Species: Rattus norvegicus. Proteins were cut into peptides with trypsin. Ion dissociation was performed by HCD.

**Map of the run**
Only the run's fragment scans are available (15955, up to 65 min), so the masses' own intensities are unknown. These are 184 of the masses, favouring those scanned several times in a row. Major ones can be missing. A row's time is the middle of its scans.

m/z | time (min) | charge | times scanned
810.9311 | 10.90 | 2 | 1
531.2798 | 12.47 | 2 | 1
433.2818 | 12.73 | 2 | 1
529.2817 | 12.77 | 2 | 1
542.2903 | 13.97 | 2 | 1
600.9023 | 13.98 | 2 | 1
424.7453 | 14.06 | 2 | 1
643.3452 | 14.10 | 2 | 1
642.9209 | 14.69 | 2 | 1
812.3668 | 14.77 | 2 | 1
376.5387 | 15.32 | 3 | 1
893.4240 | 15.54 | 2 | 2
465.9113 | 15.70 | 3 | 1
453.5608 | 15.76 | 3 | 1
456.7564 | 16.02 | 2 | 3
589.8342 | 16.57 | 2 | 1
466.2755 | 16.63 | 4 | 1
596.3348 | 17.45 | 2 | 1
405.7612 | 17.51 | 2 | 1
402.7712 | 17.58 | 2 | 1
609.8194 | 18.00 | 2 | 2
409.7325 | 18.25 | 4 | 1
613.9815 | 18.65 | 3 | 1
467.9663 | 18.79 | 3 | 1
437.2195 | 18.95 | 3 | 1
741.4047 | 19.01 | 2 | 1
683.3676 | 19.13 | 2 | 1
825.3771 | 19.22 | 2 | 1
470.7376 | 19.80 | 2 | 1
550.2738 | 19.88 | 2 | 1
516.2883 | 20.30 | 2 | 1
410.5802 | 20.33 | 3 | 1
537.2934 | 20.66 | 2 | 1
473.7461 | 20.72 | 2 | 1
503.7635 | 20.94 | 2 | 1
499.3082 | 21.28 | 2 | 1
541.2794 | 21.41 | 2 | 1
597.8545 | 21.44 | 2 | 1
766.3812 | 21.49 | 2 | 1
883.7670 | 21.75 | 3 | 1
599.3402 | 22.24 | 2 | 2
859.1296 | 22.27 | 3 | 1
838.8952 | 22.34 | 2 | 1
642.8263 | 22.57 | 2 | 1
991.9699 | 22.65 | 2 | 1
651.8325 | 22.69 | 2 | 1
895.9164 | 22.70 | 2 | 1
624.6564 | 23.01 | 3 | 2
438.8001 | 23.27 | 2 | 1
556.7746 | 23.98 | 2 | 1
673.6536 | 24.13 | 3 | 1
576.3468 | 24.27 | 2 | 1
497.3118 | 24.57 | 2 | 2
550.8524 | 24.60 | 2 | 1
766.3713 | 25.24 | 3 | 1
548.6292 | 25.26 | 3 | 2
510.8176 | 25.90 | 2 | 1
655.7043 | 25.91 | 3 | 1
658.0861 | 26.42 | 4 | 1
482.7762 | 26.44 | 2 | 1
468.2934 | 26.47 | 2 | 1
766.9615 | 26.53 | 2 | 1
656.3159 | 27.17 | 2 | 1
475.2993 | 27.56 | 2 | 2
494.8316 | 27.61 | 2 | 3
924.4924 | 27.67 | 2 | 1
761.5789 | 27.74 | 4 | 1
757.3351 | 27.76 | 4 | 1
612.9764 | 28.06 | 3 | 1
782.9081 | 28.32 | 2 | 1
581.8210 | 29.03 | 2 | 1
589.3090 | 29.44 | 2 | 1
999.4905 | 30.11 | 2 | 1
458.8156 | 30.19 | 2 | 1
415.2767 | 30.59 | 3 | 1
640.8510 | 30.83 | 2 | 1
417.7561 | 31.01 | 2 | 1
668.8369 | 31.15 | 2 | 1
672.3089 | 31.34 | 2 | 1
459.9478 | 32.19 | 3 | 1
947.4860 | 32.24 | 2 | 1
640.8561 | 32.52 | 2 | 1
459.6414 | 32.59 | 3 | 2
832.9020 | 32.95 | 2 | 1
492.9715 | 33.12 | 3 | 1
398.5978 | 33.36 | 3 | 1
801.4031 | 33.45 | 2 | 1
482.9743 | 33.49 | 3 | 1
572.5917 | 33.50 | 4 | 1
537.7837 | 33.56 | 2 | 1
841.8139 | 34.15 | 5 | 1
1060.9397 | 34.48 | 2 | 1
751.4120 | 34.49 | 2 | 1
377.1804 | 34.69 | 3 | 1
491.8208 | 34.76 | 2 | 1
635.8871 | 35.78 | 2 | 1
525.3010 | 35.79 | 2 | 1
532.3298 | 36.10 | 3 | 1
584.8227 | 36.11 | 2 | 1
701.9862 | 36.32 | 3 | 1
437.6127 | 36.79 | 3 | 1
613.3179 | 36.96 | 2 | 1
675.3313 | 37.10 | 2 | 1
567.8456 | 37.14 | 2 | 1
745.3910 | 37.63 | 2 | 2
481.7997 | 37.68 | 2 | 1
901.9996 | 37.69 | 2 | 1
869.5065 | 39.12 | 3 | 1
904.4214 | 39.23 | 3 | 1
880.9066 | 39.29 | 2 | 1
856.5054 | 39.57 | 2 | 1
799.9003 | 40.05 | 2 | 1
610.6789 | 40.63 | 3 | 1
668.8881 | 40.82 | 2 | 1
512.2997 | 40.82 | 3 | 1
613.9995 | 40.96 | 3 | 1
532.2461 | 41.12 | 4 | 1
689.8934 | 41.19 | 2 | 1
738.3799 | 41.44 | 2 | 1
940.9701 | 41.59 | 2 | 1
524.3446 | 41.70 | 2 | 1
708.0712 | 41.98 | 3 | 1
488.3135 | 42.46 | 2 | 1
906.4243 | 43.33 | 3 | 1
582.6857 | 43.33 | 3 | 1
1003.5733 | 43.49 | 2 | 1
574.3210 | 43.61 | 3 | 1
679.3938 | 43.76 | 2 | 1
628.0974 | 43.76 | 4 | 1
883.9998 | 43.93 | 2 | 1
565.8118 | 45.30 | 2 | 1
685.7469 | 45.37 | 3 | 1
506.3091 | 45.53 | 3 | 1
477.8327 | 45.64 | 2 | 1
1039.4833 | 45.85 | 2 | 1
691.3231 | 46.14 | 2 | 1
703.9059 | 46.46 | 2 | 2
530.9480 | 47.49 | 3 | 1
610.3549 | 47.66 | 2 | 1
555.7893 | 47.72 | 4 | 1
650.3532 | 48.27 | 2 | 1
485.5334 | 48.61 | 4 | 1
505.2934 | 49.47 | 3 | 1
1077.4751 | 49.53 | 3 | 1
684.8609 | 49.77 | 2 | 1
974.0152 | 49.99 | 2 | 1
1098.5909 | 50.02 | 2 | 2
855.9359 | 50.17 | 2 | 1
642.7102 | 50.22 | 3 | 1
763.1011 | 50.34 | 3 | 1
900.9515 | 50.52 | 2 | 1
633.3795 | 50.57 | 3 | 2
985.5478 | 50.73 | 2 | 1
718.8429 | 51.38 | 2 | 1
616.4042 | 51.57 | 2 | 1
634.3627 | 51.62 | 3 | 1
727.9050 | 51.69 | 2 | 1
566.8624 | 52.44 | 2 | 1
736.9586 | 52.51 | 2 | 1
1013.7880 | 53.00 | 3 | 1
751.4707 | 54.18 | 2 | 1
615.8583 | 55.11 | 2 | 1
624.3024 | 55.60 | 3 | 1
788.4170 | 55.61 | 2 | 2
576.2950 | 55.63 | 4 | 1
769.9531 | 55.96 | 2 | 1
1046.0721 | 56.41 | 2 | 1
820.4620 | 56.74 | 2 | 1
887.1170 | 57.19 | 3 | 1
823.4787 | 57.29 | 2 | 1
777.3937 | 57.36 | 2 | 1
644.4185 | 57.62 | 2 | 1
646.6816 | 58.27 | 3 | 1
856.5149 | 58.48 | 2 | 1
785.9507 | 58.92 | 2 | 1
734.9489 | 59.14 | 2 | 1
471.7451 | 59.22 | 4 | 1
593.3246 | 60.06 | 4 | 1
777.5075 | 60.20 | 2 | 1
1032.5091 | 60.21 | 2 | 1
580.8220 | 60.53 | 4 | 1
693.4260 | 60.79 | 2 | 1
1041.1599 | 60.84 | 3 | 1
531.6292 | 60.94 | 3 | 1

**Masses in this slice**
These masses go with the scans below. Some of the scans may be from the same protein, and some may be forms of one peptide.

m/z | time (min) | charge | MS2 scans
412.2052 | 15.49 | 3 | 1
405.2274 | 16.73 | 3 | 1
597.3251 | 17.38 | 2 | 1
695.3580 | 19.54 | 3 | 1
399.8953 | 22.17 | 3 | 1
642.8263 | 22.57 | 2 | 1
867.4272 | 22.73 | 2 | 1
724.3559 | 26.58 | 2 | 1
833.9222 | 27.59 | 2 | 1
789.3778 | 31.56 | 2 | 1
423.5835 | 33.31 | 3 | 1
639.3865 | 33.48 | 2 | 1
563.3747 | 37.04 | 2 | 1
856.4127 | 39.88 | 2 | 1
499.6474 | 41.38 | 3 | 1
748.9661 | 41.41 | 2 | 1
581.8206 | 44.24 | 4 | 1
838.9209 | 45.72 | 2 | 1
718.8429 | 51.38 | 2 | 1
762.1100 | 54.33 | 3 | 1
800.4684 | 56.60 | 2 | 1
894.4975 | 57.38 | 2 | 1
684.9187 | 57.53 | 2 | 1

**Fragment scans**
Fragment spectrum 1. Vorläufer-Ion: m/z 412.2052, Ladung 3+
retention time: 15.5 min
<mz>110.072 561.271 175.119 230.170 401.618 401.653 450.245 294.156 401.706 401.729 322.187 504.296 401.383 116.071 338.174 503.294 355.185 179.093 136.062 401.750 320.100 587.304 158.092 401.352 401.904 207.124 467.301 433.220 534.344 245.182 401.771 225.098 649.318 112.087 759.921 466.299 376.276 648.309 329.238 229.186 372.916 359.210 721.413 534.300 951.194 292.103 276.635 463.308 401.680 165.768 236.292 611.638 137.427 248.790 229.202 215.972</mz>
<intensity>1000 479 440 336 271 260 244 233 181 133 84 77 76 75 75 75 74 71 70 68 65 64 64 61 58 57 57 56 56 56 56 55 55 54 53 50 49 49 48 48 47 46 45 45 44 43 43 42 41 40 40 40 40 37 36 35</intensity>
Ions assigned:
175.119	y1+
322.187	y2+
450.245	y3+
587.304	y4+
294.156	y4++
359.210	b1+
561.271	b3+
648.309	b4+
158.092	y1-NH3+
433.220	y3-NH3+
225.098	internal SH
110.072	H immonium
112.087	R-NH3 immonium
230.170	intact tag
Putative IDs:
  [+229.1629]-ESDSHQFR (prob. 98%)
Source protein: Chaperone Ric-8B (Ric8b, Q80ZG0)

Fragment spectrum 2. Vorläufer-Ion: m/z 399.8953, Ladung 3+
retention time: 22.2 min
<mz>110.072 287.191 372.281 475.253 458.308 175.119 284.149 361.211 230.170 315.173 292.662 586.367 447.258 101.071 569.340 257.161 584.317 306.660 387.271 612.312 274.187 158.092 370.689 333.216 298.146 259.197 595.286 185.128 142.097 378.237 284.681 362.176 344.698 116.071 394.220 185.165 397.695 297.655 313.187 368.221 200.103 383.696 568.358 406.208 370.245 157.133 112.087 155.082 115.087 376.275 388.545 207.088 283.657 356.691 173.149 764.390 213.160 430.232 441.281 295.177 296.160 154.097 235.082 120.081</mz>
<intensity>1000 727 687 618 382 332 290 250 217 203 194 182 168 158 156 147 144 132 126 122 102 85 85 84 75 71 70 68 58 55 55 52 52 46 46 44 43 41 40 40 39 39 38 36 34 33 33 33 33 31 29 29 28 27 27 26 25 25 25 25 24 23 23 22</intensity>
Ions assigned:
175.119	y1+
274.187	y2+
387.271	y3+
458.308	y4+
586.367	y5+
361.211	b1+
475.253	b2+
612.312	b3+
306.660	b3++
370.689	b4++
406.208	b5++
158.092	y1-NH3+
257.161	y2-NH3+
370.245	y3-NH3+
441.281	y4-NH3+
569.340	y5-NH3+
595.286	b3-NH3+
297.655	b3-H2O++
298.146	b3-NH3++
362.176	b4-NH3++
397.695	b5-NH3++
333.216	a1+
447.258	a2+
584.317	a3+
394.220	parent-NH3+++
157.133	internal AL-CO
185.128	internal AL
185.165	internal LV-CO
200.103	internal QA
213.160	internal LV
313.187	internal QAL
101.071	Q immonium
110.072	H immonium
112.087	R-NH3 immonium
230.170	intact tag
Putative IDs:
  [+229.1629]-MNHQALVR (prob. 99%)
Source protein: Golgi-resident adenosine 3',5'-bisphosphate 3'-phosphatase (Bpnt2, D4AD37)

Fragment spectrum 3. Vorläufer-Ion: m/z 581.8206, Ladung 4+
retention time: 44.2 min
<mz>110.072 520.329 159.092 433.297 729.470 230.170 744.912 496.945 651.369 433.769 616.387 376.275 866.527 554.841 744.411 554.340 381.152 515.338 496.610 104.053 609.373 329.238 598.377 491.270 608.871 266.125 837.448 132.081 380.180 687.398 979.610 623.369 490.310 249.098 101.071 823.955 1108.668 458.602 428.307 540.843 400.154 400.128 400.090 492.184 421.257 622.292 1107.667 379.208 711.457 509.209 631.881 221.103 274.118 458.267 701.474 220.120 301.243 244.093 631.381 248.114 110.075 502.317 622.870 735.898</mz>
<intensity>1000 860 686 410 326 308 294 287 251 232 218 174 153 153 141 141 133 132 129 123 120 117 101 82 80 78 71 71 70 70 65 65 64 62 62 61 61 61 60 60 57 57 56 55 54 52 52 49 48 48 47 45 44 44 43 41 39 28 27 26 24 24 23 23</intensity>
Ions assigned:
376.275	y1+
433.297	y2+
520.329	y3+
651.369	y4+
837.448	y5+
329.238	b1+
428.307	b2+
515.338	b3+
616.387	b4+
729.470	b5+
866.527	b6+
433.769	b6++
979.610	b7+
490.310	b7++
1107.667	b8+
554.340	b8++
622.870	b9++
458.267	b10+++
744.411	b11++
496.610	b11+++
502.317	y3-H2O+
598.377	b4-H2O+
711.457	b5-H2O+
735.898	b11-NH3++
301.243	a1+
701.474	a5+
244.093	internal QD
266.125	internal QH
379.208	internal HIQ
381.152	internal HQD
509.209	internal QHQD
101.071	Q immonium
104.053	M immonium
110.072	H immonium
159.092	W immonium
230.170	intact tag
458.602	b10+++ M+1
554.841	b8++ M+1
1108.668	b8+ M+1
Putative IDs:
  [+229.1629]-VVSTLHIQHQDWMSGK[+229.1629] (prob. 99%)
Source protein: Ig gamma-2C chain C region (P20762)

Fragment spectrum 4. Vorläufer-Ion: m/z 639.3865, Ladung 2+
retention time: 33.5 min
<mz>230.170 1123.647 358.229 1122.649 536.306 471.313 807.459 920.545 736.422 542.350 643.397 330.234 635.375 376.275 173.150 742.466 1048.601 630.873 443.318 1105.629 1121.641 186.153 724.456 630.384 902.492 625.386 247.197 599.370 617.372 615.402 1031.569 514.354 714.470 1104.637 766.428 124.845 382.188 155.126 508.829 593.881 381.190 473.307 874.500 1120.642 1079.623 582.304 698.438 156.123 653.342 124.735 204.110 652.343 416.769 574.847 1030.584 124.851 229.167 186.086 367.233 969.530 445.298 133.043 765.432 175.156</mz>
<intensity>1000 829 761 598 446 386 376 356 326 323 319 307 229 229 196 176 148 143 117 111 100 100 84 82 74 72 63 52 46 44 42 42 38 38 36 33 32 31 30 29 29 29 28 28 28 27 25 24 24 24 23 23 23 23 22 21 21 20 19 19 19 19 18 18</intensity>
Ions assigned:
376.275	y1+
536.306	y2+
635.375	y3+
736.422	y4+
807.459	y5+
920.545	y6+
358.229	b1+
471.313	b2+
542.350	b3+
643.397	b4+
742.466	b5+
902.492	b6+
625.386	b4-H2O+
724.456	b5-H2O+
330.234	a1+
443.318	a2+
514.354	a3+
615.402	a4+
714.470	a5+
874.500	a6+
630.384	parent-H2O++
630.873	parent-NH3++
133.043	C(cam) immonium
230.170	intact tag
Putative IDs:
  [+229.1629]-QLATVC[+57.0215]K[+229.1629] (prob. 99%)
Source protein: Coronin-7 (Coro7, O35828)

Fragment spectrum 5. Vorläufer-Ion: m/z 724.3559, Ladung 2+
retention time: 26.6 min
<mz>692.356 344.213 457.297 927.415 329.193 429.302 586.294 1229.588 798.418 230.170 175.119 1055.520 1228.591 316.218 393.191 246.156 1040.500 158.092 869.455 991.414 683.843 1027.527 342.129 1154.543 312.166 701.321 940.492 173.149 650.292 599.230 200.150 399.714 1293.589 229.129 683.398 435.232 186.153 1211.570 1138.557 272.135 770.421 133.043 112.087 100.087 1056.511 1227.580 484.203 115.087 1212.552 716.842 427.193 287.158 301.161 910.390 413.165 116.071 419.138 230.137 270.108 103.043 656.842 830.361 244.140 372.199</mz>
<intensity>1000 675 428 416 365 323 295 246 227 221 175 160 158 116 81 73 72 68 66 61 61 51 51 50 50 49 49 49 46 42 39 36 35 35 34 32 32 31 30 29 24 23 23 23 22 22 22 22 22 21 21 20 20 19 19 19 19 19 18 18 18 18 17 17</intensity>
Ions assigned:
175.119	y1+
246.156	y2+
393.191	y3+
650.292	y6+
991.414	y9+
344.213	b1+
457.297	b2+
683.398	b4+
798.418	b5+
869.455	b6+
940.492	b7+
1055.520	b8+
158.092	y1-NH3+
229.129	y2-NH3+
329.193	y3-CH4SO+
586.294	y6-CH4SO+
701.321	y7-CH4SO+
830.361	y8-CH4SO+
927.415	y9-CH4SO+
1040.500	y10-CH4SO+
1138.557	b9-CH4SO+
316.218	a1+
429.302	a2+
770.421	a5+
1027.527	a8+
692.356	parent-CH4SO++
342.129	internal PED
413.165	internal PEDA
484.203	internal PEDAA
599.230	internal PEDAAD
112.087	R-NH3 immonium
230.170	intact tag
Putative IDs:
  [+229.1629]-NIPEDAADM[+15.9949]AR (prob. 99%)
Source protein: Bifunctional purine biosynthesis protein ATIC (Atic, O35567)

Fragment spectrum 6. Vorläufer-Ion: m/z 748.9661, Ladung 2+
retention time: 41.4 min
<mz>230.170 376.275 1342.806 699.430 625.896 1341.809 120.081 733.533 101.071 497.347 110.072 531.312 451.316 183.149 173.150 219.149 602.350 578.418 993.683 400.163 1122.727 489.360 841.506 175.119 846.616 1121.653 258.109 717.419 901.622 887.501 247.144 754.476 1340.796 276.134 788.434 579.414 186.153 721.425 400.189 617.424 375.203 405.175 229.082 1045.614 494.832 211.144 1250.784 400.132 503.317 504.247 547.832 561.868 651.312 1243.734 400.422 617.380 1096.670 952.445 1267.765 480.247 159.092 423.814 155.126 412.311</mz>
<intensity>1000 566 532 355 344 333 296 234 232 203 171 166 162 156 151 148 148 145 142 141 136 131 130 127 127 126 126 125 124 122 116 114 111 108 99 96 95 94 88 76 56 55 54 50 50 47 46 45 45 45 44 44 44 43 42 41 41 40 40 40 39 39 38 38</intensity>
Ions assigned:
376.275	y1+
733.533	y2+
846.616	y3+
993.683	y4+
497.347	y4++
1122.727	y5+
561.868	y5++
1250.784	y6+
625.896	y6++
699.430	y7++
247.144	b2+
375.203	b3+
504.247	b4+
651.312	b5+
1121.653	b7+
617.380	y6-NH3++
219.149	a2+
405.175	internal FQE
101.071	Q immonium
120.081	F immonium
230.170	intact tag
Putative IDs:
  VFQEFIK[+229.1629]K[+229.1629] (prob. 99%)
Source protein: Annexin A6 (Anxa6, P48037)

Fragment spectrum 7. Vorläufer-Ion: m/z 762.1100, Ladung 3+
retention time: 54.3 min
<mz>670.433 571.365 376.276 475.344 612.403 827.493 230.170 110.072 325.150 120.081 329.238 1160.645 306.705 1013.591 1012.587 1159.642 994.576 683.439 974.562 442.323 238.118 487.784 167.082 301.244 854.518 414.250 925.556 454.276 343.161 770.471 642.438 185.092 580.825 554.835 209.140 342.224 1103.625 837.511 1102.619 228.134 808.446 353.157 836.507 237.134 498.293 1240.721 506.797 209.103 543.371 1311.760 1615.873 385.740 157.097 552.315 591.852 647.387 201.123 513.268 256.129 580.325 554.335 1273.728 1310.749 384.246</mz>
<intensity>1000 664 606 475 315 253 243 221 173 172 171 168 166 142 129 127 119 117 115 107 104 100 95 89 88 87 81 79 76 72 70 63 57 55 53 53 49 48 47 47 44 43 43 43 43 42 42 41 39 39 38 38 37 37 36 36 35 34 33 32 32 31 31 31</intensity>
Ions assigned:
376.276	y1+
475.344	y2+
612.403	y3+
306.705	y3++
683.439	y4+
342.224	y4++
770.471	y5+
385.740	y5++
827.493	y6+
414.250	y6++
974.562	y7+
487.784	y7++
1102.619	y9+
1159.642	y10+
580.325	y10++
329.238	b1+
442.323	b2+
571.365	b3+
670.433	b4+
854.518	b6+
925.556	b7+
1012.587	b8+
1310.749	b12+
836.507	b6-H2O+
994.576	b8-H2O+
301.244	a1+
543.371	a3+
642.438	a4+
157.097	internal PS-CO
167.082	internal PS-H2O
185.092	internal PS
201.123	internal SL
209.103	internal AH
209.140	internal HV-CO
228.134	internal LGG
237.134	internal HV
238.118	internal PSA-H2O
256.129	internal PSA
343.161	internal PSAS
353.157	internal GSAH
513.268	internal PSASLG
110.072	H immonium
120.081	F immonium
230.170	intact tag
1013.591	b8+ M+1
1103.625	y9+ M+1
1160.645	y10+ M+1
1311.760	b12+ M+1
Putative IDs:
  [+229.1629]-VLEVPSASLGGAFGSAHVK[+229.1629] (prob. 99%)
Source protein: Synemin (Synm, G3V9G5)

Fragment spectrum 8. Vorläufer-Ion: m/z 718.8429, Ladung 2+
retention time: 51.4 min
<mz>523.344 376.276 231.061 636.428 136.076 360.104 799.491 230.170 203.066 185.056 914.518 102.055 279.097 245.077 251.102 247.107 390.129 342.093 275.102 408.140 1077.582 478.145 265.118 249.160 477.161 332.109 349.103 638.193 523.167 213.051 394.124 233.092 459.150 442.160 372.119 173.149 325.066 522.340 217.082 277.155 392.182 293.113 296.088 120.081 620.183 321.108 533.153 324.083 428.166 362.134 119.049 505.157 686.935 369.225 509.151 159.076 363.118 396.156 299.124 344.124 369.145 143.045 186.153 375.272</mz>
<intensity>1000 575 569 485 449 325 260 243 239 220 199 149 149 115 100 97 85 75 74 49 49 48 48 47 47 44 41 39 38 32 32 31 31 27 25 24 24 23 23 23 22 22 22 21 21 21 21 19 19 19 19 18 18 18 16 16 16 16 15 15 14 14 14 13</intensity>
Ions assigned:
376.276	y1+
523.344	y2+
636.428	y3+
799.491	y4+
914.518	y5+
1077.582	y6+
231.061	b2+
360.104	b3+
523.167	b4+
638.193	b5+
213.051	b2-H2O+
342.093	b3-H2O+
505.157	b4-H2O+
620.183	b5-H2O+
203.066	a2+
332.109	a3+
217.082	internal DE-CO
245.077	internal DE
249.160	internal YL-CO
251.102	internal YD-CO
265.118	internal EY-CO
275.102	internal EY-H2O
277.155	internal YL
279.097	internal YD
293.113	internal EY
390.129	internal DEY-H2O
392.182	internal DYL
408.140	internal DEY
442.160	internal YDY
102.055	E immonium
120.081	F immonium
136.076	Y immonium
230.170	intact tag
Putative IDs:
  DDEYDYLFK[+229.1629] (prob. 99%)
Source protein: Ras-related protein Rab-11A (Rab11a, P62494) (or a close relative)

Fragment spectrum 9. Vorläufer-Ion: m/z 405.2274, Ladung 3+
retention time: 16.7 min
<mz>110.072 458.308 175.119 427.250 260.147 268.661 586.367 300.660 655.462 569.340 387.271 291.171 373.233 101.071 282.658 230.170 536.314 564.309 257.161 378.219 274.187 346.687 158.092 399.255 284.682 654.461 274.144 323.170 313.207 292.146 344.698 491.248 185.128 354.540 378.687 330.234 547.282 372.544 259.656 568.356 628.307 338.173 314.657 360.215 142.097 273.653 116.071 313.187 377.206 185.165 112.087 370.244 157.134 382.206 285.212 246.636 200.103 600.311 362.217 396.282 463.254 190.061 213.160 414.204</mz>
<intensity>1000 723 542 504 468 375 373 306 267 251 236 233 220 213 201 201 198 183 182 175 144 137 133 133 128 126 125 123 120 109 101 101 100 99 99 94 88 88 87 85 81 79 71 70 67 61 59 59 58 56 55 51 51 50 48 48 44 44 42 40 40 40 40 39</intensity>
Compared with scan 2, this peptide measures about 16.00 Da heavier. Shared peaks include scan 2's y1+, y2+, y3+, y4+ and y5+. Moved by the same mass, divided by the ion's charge: that scan's b1+ to 377.206, b2+ to 491.248, b3+ to 628.307, b3++ to 314.657, b4++ to 378.687.
Ions assigned:
175.119	y1+
274.187	y2+
387.271	y3+
458.308	y4+
586.367	y5+
362.217	y6++
377.206	b1+
491.248	b2+
628.307	b3+
314.657	b3++
378.687	b4++
414.204	b5++
158.092	y1-NH3+
257.161	y2-NH3+
370.244	y3-NH3+
569.340	y5-NH3+
427.250	b2-CH4SO+
564.309	b3-CH4SO+
463.254	a2+
600.311	a3+
157.134	internal AL-CO
185.128	internal AL
185.165	internal LV-CO
200.103	internal QA
213.160	internal LV
313.187	internal QAL
101.071	Q immonium
110.072	H immonium
112.087	R-NH3 immonium
230.170	intact tag
Putative IDs:
  [+229.1629]-M[+15.9949]NHQALVR (prob. 99%)
Source protein: Golgi-resident adenosine 3',5'-bisphosphate 3'-phosphatase (Bpnt2, D4AD37)

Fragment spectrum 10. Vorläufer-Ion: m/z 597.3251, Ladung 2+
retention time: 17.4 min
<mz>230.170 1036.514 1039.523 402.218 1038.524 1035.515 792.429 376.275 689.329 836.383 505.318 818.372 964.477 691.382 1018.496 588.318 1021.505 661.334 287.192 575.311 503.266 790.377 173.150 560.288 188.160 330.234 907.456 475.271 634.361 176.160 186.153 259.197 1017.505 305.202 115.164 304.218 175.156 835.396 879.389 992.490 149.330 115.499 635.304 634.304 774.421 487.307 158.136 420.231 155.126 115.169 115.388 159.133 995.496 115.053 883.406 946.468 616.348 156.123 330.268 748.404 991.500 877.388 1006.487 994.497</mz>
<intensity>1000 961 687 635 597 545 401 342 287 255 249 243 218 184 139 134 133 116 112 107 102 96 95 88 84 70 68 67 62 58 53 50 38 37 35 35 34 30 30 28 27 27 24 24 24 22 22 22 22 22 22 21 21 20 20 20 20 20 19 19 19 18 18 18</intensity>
Ions assigned:
376.275	y1+
505.318	y2+
634.361	y3+
691.382	y4+
792.429	y5+
907.456	y6+
287.192	b1+
402.218	b2+
503.266	b3+
560.288	b4+
689.329	b5+
818.372	b6+
487.307	y2-H2O+
616.348	y3-H2O+
774.421	y5-H2O+
259.197	a1+
475.271	a3+
661.334	a5+
790.377	a6+
588.318	parent-H2O++
230.170	intact tag
Putative IDs:
  [+229.1629]-GDTGEEK[+229.1629] (prob. 99%)
Source protein: Synemin (Synm, G3V9G5)

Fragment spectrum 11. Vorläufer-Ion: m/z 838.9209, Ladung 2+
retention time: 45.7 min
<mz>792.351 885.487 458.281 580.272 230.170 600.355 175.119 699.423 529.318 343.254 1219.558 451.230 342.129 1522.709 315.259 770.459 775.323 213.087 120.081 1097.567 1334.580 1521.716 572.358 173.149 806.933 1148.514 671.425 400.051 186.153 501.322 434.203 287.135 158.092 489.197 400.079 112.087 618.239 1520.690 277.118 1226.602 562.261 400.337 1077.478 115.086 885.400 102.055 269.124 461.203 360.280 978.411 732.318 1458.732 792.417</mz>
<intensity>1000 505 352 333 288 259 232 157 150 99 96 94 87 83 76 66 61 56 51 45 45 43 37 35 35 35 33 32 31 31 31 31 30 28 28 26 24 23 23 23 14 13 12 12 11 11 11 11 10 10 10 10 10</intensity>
Ions assigned:
175.119	y1+
451.230	y3+
580.272	y4+
792.351	y6+
978.411	y8+
1077.478	y9+
1148.514	y10+
1219.558	y11+
1334.580	y12+
343.254	b1+
458.281	b2+
529.318	b3+
600.355	b4+
699.423	b5+
770.459	b6+
885.487	b7+
1097.567	b9+
1226.602	b10+
158.092	y1-NH3+
287.135	y2-NH3+
434.203	y3-NH3+
562.261	y4-H2O+
775.323	y6-NH3+
315.259	a1+
501.322	a3+
572.358	a4+
671.425	a5+
213.087	internal DP
277.118	internal EF
342.129	internal PDE
489.197	internal PDEF
618.239	internal PDEFE
102.055	E immonium
112.087	R-NH3 immonium
120.081	F immonium
230.170	intact tag
Putative IDs:
  [+229.1629]-LDAAVADPDEFER (prob. 99%)
Source protein: Cytosolic phospholipase A2 (Pla2g4a, P50393)

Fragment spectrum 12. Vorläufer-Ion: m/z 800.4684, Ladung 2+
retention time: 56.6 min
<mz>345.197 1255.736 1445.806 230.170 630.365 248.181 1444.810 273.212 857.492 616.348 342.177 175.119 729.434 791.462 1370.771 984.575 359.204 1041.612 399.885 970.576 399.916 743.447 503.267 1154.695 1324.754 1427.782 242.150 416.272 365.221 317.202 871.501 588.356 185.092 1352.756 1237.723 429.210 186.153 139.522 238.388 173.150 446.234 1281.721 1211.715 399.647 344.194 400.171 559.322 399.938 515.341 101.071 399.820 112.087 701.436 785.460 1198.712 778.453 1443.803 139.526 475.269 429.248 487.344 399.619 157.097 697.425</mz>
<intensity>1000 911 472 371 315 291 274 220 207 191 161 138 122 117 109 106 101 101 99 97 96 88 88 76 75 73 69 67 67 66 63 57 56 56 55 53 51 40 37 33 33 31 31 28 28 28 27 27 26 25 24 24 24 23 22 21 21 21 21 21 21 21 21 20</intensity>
Ions assigned:
175.119	y1+
359.204	y3+
446.234	y4+
559.322	y5+
630.365	y6+
743.447	y7+
871.501	y8+
984.575	y9+
1198.712	y11+
1255.736	y12+
345.197	b1+
503.267	b3+
616.348	b4+
729.434	b5+
857.492	b6+
970.576	b7+
1041.612	b8+
1154.695	b9+
342.177	y3-NH3+
429.210	y4-NH3+
1237.723	y12-H2O+
317.202	a1+
475.269	a3+
588.356	a4+
701.436	a5+
791.462	parent-H2O++
157.097	internal SP-CO
185.092	internal SP
242.150	internal LQ
101.071	Q immonium
112.087	R-NH3 immonium
230.170	intact tag
Putative IDs:
  [+229.1629]-N[+0.9840]GTILQLAISPSR (prob. 99%)
Source protein: Engulfment and cell motility 2 (Elmo2, A0A8I6G6K9)

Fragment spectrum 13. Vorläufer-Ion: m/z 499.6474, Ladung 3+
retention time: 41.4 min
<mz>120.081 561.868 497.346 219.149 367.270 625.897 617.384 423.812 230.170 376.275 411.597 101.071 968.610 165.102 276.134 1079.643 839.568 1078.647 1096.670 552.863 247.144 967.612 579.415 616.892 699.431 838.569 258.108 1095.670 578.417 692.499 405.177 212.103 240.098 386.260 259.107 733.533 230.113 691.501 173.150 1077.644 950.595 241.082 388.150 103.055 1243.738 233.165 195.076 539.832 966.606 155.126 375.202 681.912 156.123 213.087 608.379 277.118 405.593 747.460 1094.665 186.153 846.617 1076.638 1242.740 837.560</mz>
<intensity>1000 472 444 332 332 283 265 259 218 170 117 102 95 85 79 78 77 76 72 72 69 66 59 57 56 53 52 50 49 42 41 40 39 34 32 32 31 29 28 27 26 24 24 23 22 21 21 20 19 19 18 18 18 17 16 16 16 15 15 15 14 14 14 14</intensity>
The same neutral mass as scan 6, in a different charge state and at about the same time. The peaks in common include that scan's b3+, y1+, y2+, y3+, y4++, y5++, y6++ and y7++.
Ions assigned:
376.275	y1+
733.533	y2+
367.270	y2++
846.617	y3+
423.812	y3++
497.346	y4++
561.868	y5++
625.897	y6++
699.431	y7++
247.144	b2+
375.202	b3+
552.863	y5-H2O++
616.892	y6-H2O++
617.384	y6-NH3++
219.149	a2+
230.113	internal QE-CO
240.098	internal QE-H2O
258.108	internal QE
259.107	internal EF-H2O
276.134	internal FQ
277.118	internal EF
405.177	internal FQE
747.460	internal EFIK[+229.1629]
101.071	Q immonium
120.081	F immonium
230.170	intact tag
Putative IDs:
  VFQEFIK[+229.1629]K[+229.1629] (prob. 99%)
Source protein: Annexin A6 (Anxa6, P48037)

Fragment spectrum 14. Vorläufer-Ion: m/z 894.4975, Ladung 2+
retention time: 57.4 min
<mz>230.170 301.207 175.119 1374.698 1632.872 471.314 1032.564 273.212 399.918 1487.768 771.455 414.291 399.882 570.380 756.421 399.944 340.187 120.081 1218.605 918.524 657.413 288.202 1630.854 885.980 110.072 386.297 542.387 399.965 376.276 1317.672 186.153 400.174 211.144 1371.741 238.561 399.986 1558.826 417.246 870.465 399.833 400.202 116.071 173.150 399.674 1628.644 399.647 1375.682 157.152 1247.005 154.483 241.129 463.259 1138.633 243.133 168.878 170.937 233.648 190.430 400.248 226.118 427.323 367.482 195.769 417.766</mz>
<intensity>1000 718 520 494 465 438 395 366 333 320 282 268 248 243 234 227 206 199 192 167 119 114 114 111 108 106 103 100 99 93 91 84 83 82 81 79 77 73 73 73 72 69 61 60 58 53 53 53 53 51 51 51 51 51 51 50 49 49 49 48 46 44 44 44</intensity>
Ions assigned:
175.119	y1+
417.246	y3+
756.421	y6+
870.465	y7+
1218.605	y10+
1317.672	y11+
1374.698	y12+
1487.768	y13+
301.207	b1+
414.291	b2+
471.314	b3+
570.380	b4+
657.413	b5+
771.455	b6+
918.524	b7+
1032.564	b8+
1371.741	b11+
273.212	a1+
386.297	a2+
542.387	a4+
885.980	parent-NH3++
211.144	internal PL
243.133	internal LQ[+0.9840]
340.187	internal PLQ[+0.9840]
120.081	F immonium
230.170	intact tag
Putative IDs:
  [+229.1629]-AIGVSNFNPLQ[+0.9840]IER (prob. 95%)
Source protein: Aldo-keto reductase family 1 member B1 (Akr1b1, P07943)

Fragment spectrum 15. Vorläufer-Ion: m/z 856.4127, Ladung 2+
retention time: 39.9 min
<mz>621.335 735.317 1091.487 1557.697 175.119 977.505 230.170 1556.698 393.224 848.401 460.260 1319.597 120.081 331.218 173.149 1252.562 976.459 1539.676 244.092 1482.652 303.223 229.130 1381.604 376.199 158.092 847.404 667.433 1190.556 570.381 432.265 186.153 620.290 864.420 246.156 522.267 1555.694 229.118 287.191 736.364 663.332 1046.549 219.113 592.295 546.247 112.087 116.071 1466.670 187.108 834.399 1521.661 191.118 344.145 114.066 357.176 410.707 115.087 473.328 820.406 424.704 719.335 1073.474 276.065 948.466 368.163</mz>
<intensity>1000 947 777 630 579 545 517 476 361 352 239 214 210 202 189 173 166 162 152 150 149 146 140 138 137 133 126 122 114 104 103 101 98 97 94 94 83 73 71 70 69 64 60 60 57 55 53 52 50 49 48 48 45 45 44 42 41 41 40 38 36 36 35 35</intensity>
Ions assigned:
175.119	y1+
246.156	y2+
393.224	y3+
522.267	y4+
621.335	y5+
736.364	y6+
864.420	y7+
977.505	y8+
1252.562	y10+
1381.604	y11+
331.218	b1+
460.260	b2+
620.290	b3+
735.317	b4+
848.401	b5+
976.459	b6+
1091.487	b7+
1190.556	b8+
1319.597	b9+
1466.670	b10+
158.092	y1-NH3+
229.130	y2-NH3+
376.199	y3-NH3+
719.335	y6-NH3+
1073.474	b7-H2O+
303.223	a1+
432.265	a2+
592.295	a3+
820.406	a5+
948.466	a6+
847.404	parent-H2O++
191.118	internal FA-CO
219.113	internal FA
229.118	internal DI
244.092	internal QD
276.065	internal C[+57.0215]D
344.145	internal DVE
357.176	internal DIQ
112.087	R-NH3 immonium
120.081	F immonium
230.170	intact tag
Putative IDs:
  [+229.1629]-TEC[+57.0215]DIQDVEFAR (prob. 99%)
Source protein: Coronin-7 (Coro7, O35828)

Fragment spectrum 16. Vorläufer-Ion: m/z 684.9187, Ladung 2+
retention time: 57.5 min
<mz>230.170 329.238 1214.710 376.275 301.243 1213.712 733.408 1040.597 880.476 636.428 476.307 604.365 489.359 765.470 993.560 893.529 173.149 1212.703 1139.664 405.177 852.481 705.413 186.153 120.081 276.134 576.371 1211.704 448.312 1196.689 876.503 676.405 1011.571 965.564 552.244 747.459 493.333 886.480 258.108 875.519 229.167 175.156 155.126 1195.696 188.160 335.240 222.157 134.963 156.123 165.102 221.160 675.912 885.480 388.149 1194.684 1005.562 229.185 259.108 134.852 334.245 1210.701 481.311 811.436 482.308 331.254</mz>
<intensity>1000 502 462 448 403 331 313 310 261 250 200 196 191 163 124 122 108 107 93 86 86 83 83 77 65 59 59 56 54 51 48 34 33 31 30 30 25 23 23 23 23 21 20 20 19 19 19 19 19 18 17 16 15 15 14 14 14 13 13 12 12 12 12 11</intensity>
Ions assigned:
376.275	y1+
489.359	y2+
636.428	y3+
765.470	y4+
893.529	y5+
1040.597	y6+
329.238	b1+
476.307	b2+
604.365	b3+
733.408	b4+
880.476	b5+
993.560	b6+
747.459	y4-H2O+
875.519	y5-H2O+
876.503	y5-NH3+
301.243	a1+
448.312	a2+
576.371	a3+
705.413	a4+
852.481	a5+
965.564	a6+
675.912	parent-H2O++
676.405	parent-NH3++
258.108	internal QE
276.134	internal FQ
405.177	internal FQE
552.244	internal FQEF
120.081	F immonium
230.170	intact tag
Putative IDs:
  [+229.1629]-VFQEFIK[+229.1629] (prob. 99%)
Source protein: Annexin A6 (Anxa6, P48037)

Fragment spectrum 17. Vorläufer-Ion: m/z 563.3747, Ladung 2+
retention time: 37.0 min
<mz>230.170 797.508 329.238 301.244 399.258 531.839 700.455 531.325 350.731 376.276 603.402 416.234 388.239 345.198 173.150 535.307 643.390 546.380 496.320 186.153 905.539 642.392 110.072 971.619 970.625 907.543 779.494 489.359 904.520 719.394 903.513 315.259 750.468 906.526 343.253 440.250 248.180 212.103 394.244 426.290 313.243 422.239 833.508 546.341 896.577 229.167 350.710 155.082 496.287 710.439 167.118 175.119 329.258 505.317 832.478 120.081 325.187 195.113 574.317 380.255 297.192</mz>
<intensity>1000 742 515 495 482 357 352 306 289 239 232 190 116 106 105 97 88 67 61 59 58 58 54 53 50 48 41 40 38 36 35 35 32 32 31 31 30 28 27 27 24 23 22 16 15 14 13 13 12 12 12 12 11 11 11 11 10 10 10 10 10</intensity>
Ions assigned:
376.276	y1+
489.359	y2+
546.380	y3+
603.402	y4+
700.455	y5+
350.731	y5++
797.508	y6+
399.258	y6++
329.238	b1+
426.290	b2+
750.468	b6+
301.244	a1+
155.082	internal PG
167.118	internal PP-CO
195.113	internal PP
212.103	internal PGG
325.187	internal PGGL
422.239	internal PPGGL
230.170	intact tag
Putative IDs:
  [+229.1629]-VPPGGLK[+229.1629] (prob. 99%)
Source protein: Coronin-7 (Coro7, O35828)

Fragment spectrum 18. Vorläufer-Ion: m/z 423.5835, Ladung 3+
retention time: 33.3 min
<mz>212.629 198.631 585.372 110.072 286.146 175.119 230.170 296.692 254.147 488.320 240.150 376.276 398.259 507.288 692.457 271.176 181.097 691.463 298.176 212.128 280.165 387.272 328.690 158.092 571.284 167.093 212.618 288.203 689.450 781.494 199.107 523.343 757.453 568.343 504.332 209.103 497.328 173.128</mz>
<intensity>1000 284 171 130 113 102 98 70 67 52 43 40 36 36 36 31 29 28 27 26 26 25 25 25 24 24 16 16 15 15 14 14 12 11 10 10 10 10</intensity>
Ions assigned: -
Putative IDs: unknown

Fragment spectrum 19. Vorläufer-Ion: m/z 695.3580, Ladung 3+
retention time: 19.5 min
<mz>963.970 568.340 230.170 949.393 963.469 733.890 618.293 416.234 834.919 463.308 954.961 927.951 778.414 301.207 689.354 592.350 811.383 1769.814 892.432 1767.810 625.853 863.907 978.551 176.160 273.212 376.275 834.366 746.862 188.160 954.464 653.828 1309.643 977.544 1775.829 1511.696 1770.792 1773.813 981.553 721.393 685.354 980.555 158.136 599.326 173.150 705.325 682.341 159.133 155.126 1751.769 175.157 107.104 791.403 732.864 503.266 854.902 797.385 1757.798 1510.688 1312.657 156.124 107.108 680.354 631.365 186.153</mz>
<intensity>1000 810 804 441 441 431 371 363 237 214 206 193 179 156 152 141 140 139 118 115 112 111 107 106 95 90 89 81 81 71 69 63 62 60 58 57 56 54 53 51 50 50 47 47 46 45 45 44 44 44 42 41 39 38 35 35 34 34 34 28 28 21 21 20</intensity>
Ions assigned:
376.275	y1+
463.308	y2+
592.350	y3+
721.393	y4+
778.414	y5+
568.340	y6++
625.853	y7++
733.890	y9++
791.403	y10++
834.919	y11++
892.432	y12++
301.207	b1+
416.234	b2+
503.266	b3+
618.293	b4+
705.325	b5+
834.366	b6+
949.393	b7+
653.828	b8++
682.341	b9++
746.862	b10++
811.383	b11++
854.902	b12++
273.212	a1+
689.354	parent-H2O+++
230.170	intact tag
Putative IDs:
  [+229.1629]-ADSDSEDK[+229.1629]GEESK[+229.1629] (prob. 99%)
Source protein: Chromobox 1 (Cbx1, A0A8I5ZM96)

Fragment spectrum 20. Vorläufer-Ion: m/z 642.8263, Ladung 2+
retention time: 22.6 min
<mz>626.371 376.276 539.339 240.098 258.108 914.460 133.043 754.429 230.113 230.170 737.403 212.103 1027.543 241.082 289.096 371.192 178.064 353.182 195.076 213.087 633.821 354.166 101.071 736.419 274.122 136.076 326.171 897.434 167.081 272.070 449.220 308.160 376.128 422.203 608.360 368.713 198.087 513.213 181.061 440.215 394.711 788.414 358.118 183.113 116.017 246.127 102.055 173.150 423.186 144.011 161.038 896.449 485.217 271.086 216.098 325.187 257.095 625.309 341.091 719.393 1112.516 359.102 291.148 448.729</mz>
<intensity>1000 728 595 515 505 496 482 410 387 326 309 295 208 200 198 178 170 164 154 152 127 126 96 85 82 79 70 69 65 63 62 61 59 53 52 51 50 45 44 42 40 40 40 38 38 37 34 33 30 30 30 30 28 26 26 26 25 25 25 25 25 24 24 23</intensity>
Ions assigned:
376.276	y1+
539.339	y2+
626.371	y3+
754.429	y4+
914.460	y5+
1027.543	y6+
258.108	b2+
371.192	b3+
608.360	y3-H2O+
736.419	y4-H2O+
737.403	y4-NH3+
368.713	y4-H2O++
896.449	y5-H2O+
897.434	y5-NH3+
448.729	y5-H2O++
449.220	y5-NH3++
240.098	b2-H2O+
241.082	b2-NH3+
353.182	b3-H2O+
354.166	b3-NH3+
513.213	b4-H2O+
101.071	a1+
230.113	a2+
633.821	parent-H2O++
198.087	internal QS-H2O
216.098	internal QS
246.127	internal IC[+57.0215]-CO
274.122	internal IC[+57.0215]
289.096	internal C[+57.0215]Q
358.118	internal C[+57.0215]QS-H2O
376.128	internal C[+57.0215]QS
102.055	E immonium
133.043	C(cam) immonium
136.076	Y immonium
230.170	intact tag
Putative IDs:
  QEIC[+57.0215]QSYK[+229.1629] (prob. 99%)
Source protein: Annexin A6 (Anxa6, P48037)

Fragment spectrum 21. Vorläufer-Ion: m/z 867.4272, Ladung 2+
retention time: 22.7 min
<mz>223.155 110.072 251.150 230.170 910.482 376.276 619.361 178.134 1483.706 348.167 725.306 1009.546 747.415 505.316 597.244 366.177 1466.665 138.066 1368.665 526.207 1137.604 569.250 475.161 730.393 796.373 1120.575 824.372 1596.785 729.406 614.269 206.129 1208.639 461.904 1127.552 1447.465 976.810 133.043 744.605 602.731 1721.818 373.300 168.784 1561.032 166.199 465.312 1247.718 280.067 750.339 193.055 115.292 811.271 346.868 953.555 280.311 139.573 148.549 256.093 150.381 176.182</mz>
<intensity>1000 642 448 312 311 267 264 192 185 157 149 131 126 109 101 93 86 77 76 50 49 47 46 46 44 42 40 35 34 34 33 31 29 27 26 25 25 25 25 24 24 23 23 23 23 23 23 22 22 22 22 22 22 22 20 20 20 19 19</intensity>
Ions assigned:
376.276	y1+
505.316	y2+
619.361	y3+
747.415	y4+
910.482	y5+
1009.546	y6+
1137.604	y7+
1208.639	y8+
1368.665	y9+
1483.706	y10+
1596.785	y11+
251.150	b2+
366.177	b3+
526.207	b4+
597.244	b5+
725.306	b6+
824.372	b7+
729.406	y4-H2O+
730.393	y4-NH3+
1120.575	y7-NH3+
1466.665	y10-NH3+
348.167	b3-H2O+
223.155	a2+
569.250	a5+
796.373	a7+
475.161	internal DC[+57.0215]AQ
110.072	H immonium
133.043	C(cam) immonium
230.170	intact tag
Putative IDs:
  HIDC[+57.0215]AQVYQNEK[+229.1629] (prob. 99%)
Source protein: Aldo-keto reductase family 1 member B1 (Akr1b1, P07943)

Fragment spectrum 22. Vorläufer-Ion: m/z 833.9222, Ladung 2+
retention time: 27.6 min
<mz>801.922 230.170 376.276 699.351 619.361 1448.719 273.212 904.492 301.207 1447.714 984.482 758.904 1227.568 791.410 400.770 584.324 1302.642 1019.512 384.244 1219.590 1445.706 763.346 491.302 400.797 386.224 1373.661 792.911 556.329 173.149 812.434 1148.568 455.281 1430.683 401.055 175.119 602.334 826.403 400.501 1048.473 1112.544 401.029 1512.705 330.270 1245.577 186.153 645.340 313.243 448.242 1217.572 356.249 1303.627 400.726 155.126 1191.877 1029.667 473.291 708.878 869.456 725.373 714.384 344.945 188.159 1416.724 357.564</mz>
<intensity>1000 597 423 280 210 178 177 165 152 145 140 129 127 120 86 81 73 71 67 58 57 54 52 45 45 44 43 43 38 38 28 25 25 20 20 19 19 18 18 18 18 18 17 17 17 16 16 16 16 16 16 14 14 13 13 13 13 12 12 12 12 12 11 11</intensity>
Ions assigned:
376.276	y1+
491.302	y2+
619.361	y3+
791.410	y5+
904.492	y6+
1019.512	y7+
1148.568	y8+
1219.590	y9+
301.207	b1+
448.242	b2+
763.346	b5+
1048.473	b8+
473.291	y2-H2O+
602.334	y3-NH3+
1302.642	y10-CH4SO+
384.244	b2-CH4SO+
455.281	b3-CH4SO+
584.324	b4-CH4SO+
699.351	b5-CH4SO+
812.434	b6-CH4SO+
869.456	b7-CH4SO+
984.482	b8-CH4SO+
1112.544	b9-CH4SO+
1227.568	b10-CH4SO+
273.212	a1+
801.922	parent-CH4SO++
230.170	intact tag
Putative IDs:
  [+229.1629]-AM[+15.9949]AEDLGDQDK[+229.1629] (prob. 99%)
Source protein: RNA polymerase-associated protein RTF1 homolog (Rtf1, A0A8I6AGX2)

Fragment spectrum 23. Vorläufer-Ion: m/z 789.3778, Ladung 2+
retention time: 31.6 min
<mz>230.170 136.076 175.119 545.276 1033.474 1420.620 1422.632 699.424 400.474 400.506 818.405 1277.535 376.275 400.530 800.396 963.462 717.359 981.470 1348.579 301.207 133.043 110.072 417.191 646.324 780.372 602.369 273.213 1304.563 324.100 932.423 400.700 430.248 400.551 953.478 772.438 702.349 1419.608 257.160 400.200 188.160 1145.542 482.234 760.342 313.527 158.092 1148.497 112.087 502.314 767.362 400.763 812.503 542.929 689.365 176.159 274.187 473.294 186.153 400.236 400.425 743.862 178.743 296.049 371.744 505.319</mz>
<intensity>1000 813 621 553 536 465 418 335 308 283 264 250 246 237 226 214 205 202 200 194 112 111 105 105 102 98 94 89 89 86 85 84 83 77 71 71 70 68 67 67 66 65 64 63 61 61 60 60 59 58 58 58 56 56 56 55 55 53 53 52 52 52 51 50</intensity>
Ions assigned:
175.119	y1+
274.187	y2+
760.342	y5+
932.423	y7+
1033.474	y8+
1148.497	y9+
1277.535	y10+
301.207	b1+
430.248	b2+
545.276	b3+
646.324	b4+
717.359	b5+
818.405	b6+
981.470	b7+
1304.563	b9+
158.092	y1-NH3+
257.160	y2-NH3+
417.191	y3-NH3+
800.396	b6-H2O+
963.462	b7-H2O+
273.213	a1+
689.365	a5+
953.478	a7+
780.372	parent-H2O++
324.100	internal YC[+57.0215]
112.087	R-NH3 immonium
133.043	C(cam) immonium
136.076	Y immonium
230.170	intact tag
Putative IDs:
  [+229.1629]-AEDTATYYC[+57.0215]VR (prob. 99%)
Source protein: Ig-like domain-containing protein (A0ABK0LJD4)

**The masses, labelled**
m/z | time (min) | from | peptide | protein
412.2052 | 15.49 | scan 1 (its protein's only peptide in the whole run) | [+229.1629]-ESDSHQFR | Ric8b (rests on one peptide)
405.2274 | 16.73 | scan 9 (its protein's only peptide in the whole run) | [+229.1629]-M[+15.9949]NHQALVR | Bpnt2 (rests on one peptide)
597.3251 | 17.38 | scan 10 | [+229.1629]-GDTGEEK[+229.1629] | Synm
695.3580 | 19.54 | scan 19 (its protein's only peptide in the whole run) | [+229.1629]-ADSDSEDK[+229.1629]GEESK[+229.1629] | Cbx1 (rests on one peptide)
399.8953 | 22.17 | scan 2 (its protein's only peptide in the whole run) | [+229.1629]-MNHQALVR | Bpnt2 (rests on one peptide)
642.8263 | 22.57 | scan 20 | QEIC[+57.0215]QSYK[+229.1629] | Anxa6
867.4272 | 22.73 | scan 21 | HIDC[+57.0215]AQVYQNEK[+229.1629] | Akr1b1
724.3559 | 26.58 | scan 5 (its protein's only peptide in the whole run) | [+229.1629]-NIPEDAADM[+15.9949]AR | Atic (rests on one peptide)
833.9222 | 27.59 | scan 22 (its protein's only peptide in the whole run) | [+229.1629]-AM[+15.9949]AEDLGDQDK[+229.1629] | Rtf1 (rests on one peptide)
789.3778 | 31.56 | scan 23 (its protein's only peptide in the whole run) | [+229.1629]-AEDTATYYC[+57.0215]VR | Ig-like domain-containing protein (A0ABK0LJD4) (rests on one peptide)
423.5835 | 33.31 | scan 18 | not assigned | -
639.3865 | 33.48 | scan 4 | [+229.1629]-QLATVC[+57.0215]K[+229.1629] | Coro7
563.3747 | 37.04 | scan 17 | [+229.1629]-VPPGGLK[+229.1629] | Coro7
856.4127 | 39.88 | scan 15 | [+229.1629]-TEC[+57.0215]DIQDVEFAR | Coro7
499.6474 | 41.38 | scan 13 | VFQEFIK[+229.1629]K[+229.1629] | Anxa6
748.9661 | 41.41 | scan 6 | VFQEFIK[+229.1629]K[+229.1629] | Anxa6
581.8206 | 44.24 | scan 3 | [+229.1629]-VVSTLHIQHQDWMSGK[+229.1629] | Ig gamma-2C chain C region (P20762)
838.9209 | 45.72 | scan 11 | [+229.1629]-LDAAVADPDEFER | Pla2g4a
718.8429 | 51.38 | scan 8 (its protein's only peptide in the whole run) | DDEYDYLFK[+229.1629] | Rab11a (or a close relative) (rests on one peptide)
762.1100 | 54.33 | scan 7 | [+229.1629]-VLEVPSASLGGAFGSAHVK[+229.1629] | Synm
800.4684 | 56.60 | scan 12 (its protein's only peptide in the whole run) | [+229.1629]-N[+0.9840]GTILQLAISPSR | Elmo2 (rests on one peptide)
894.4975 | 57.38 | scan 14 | [+229.1629]-AIGVSNFNPLQ[+0.9840]IER | Akr1b1
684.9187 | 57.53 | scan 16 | [+229.1629]-VFQEFIK[+229.1629] | Anxa6

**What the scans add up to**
- Scans 4, 15 and 17: 3 peptides of Coronin-7 (Coro7, O35828). These scans cover residues 571-577, 648-654 and 785-796 of its 922 residues.
- Scans 6, 13, 16 and 20: 3 peptides of Annexin A6 (Anxa6, P48037). These scans cover residues 56-63 and 562-569 of its 673 residues.
- Scans 7 and 10: 2 peptides of Synemin (Synm, G3V9G5). These scans cover residues 879-885 and 889-907 of its 1557 residues.
- Scans 14 and 21: 2 peptides of Aldo-keto reductase family 1 member B1 (Akr1b1, P07943). These scans cover residues 42-53 and 156-169 of its 316 residues.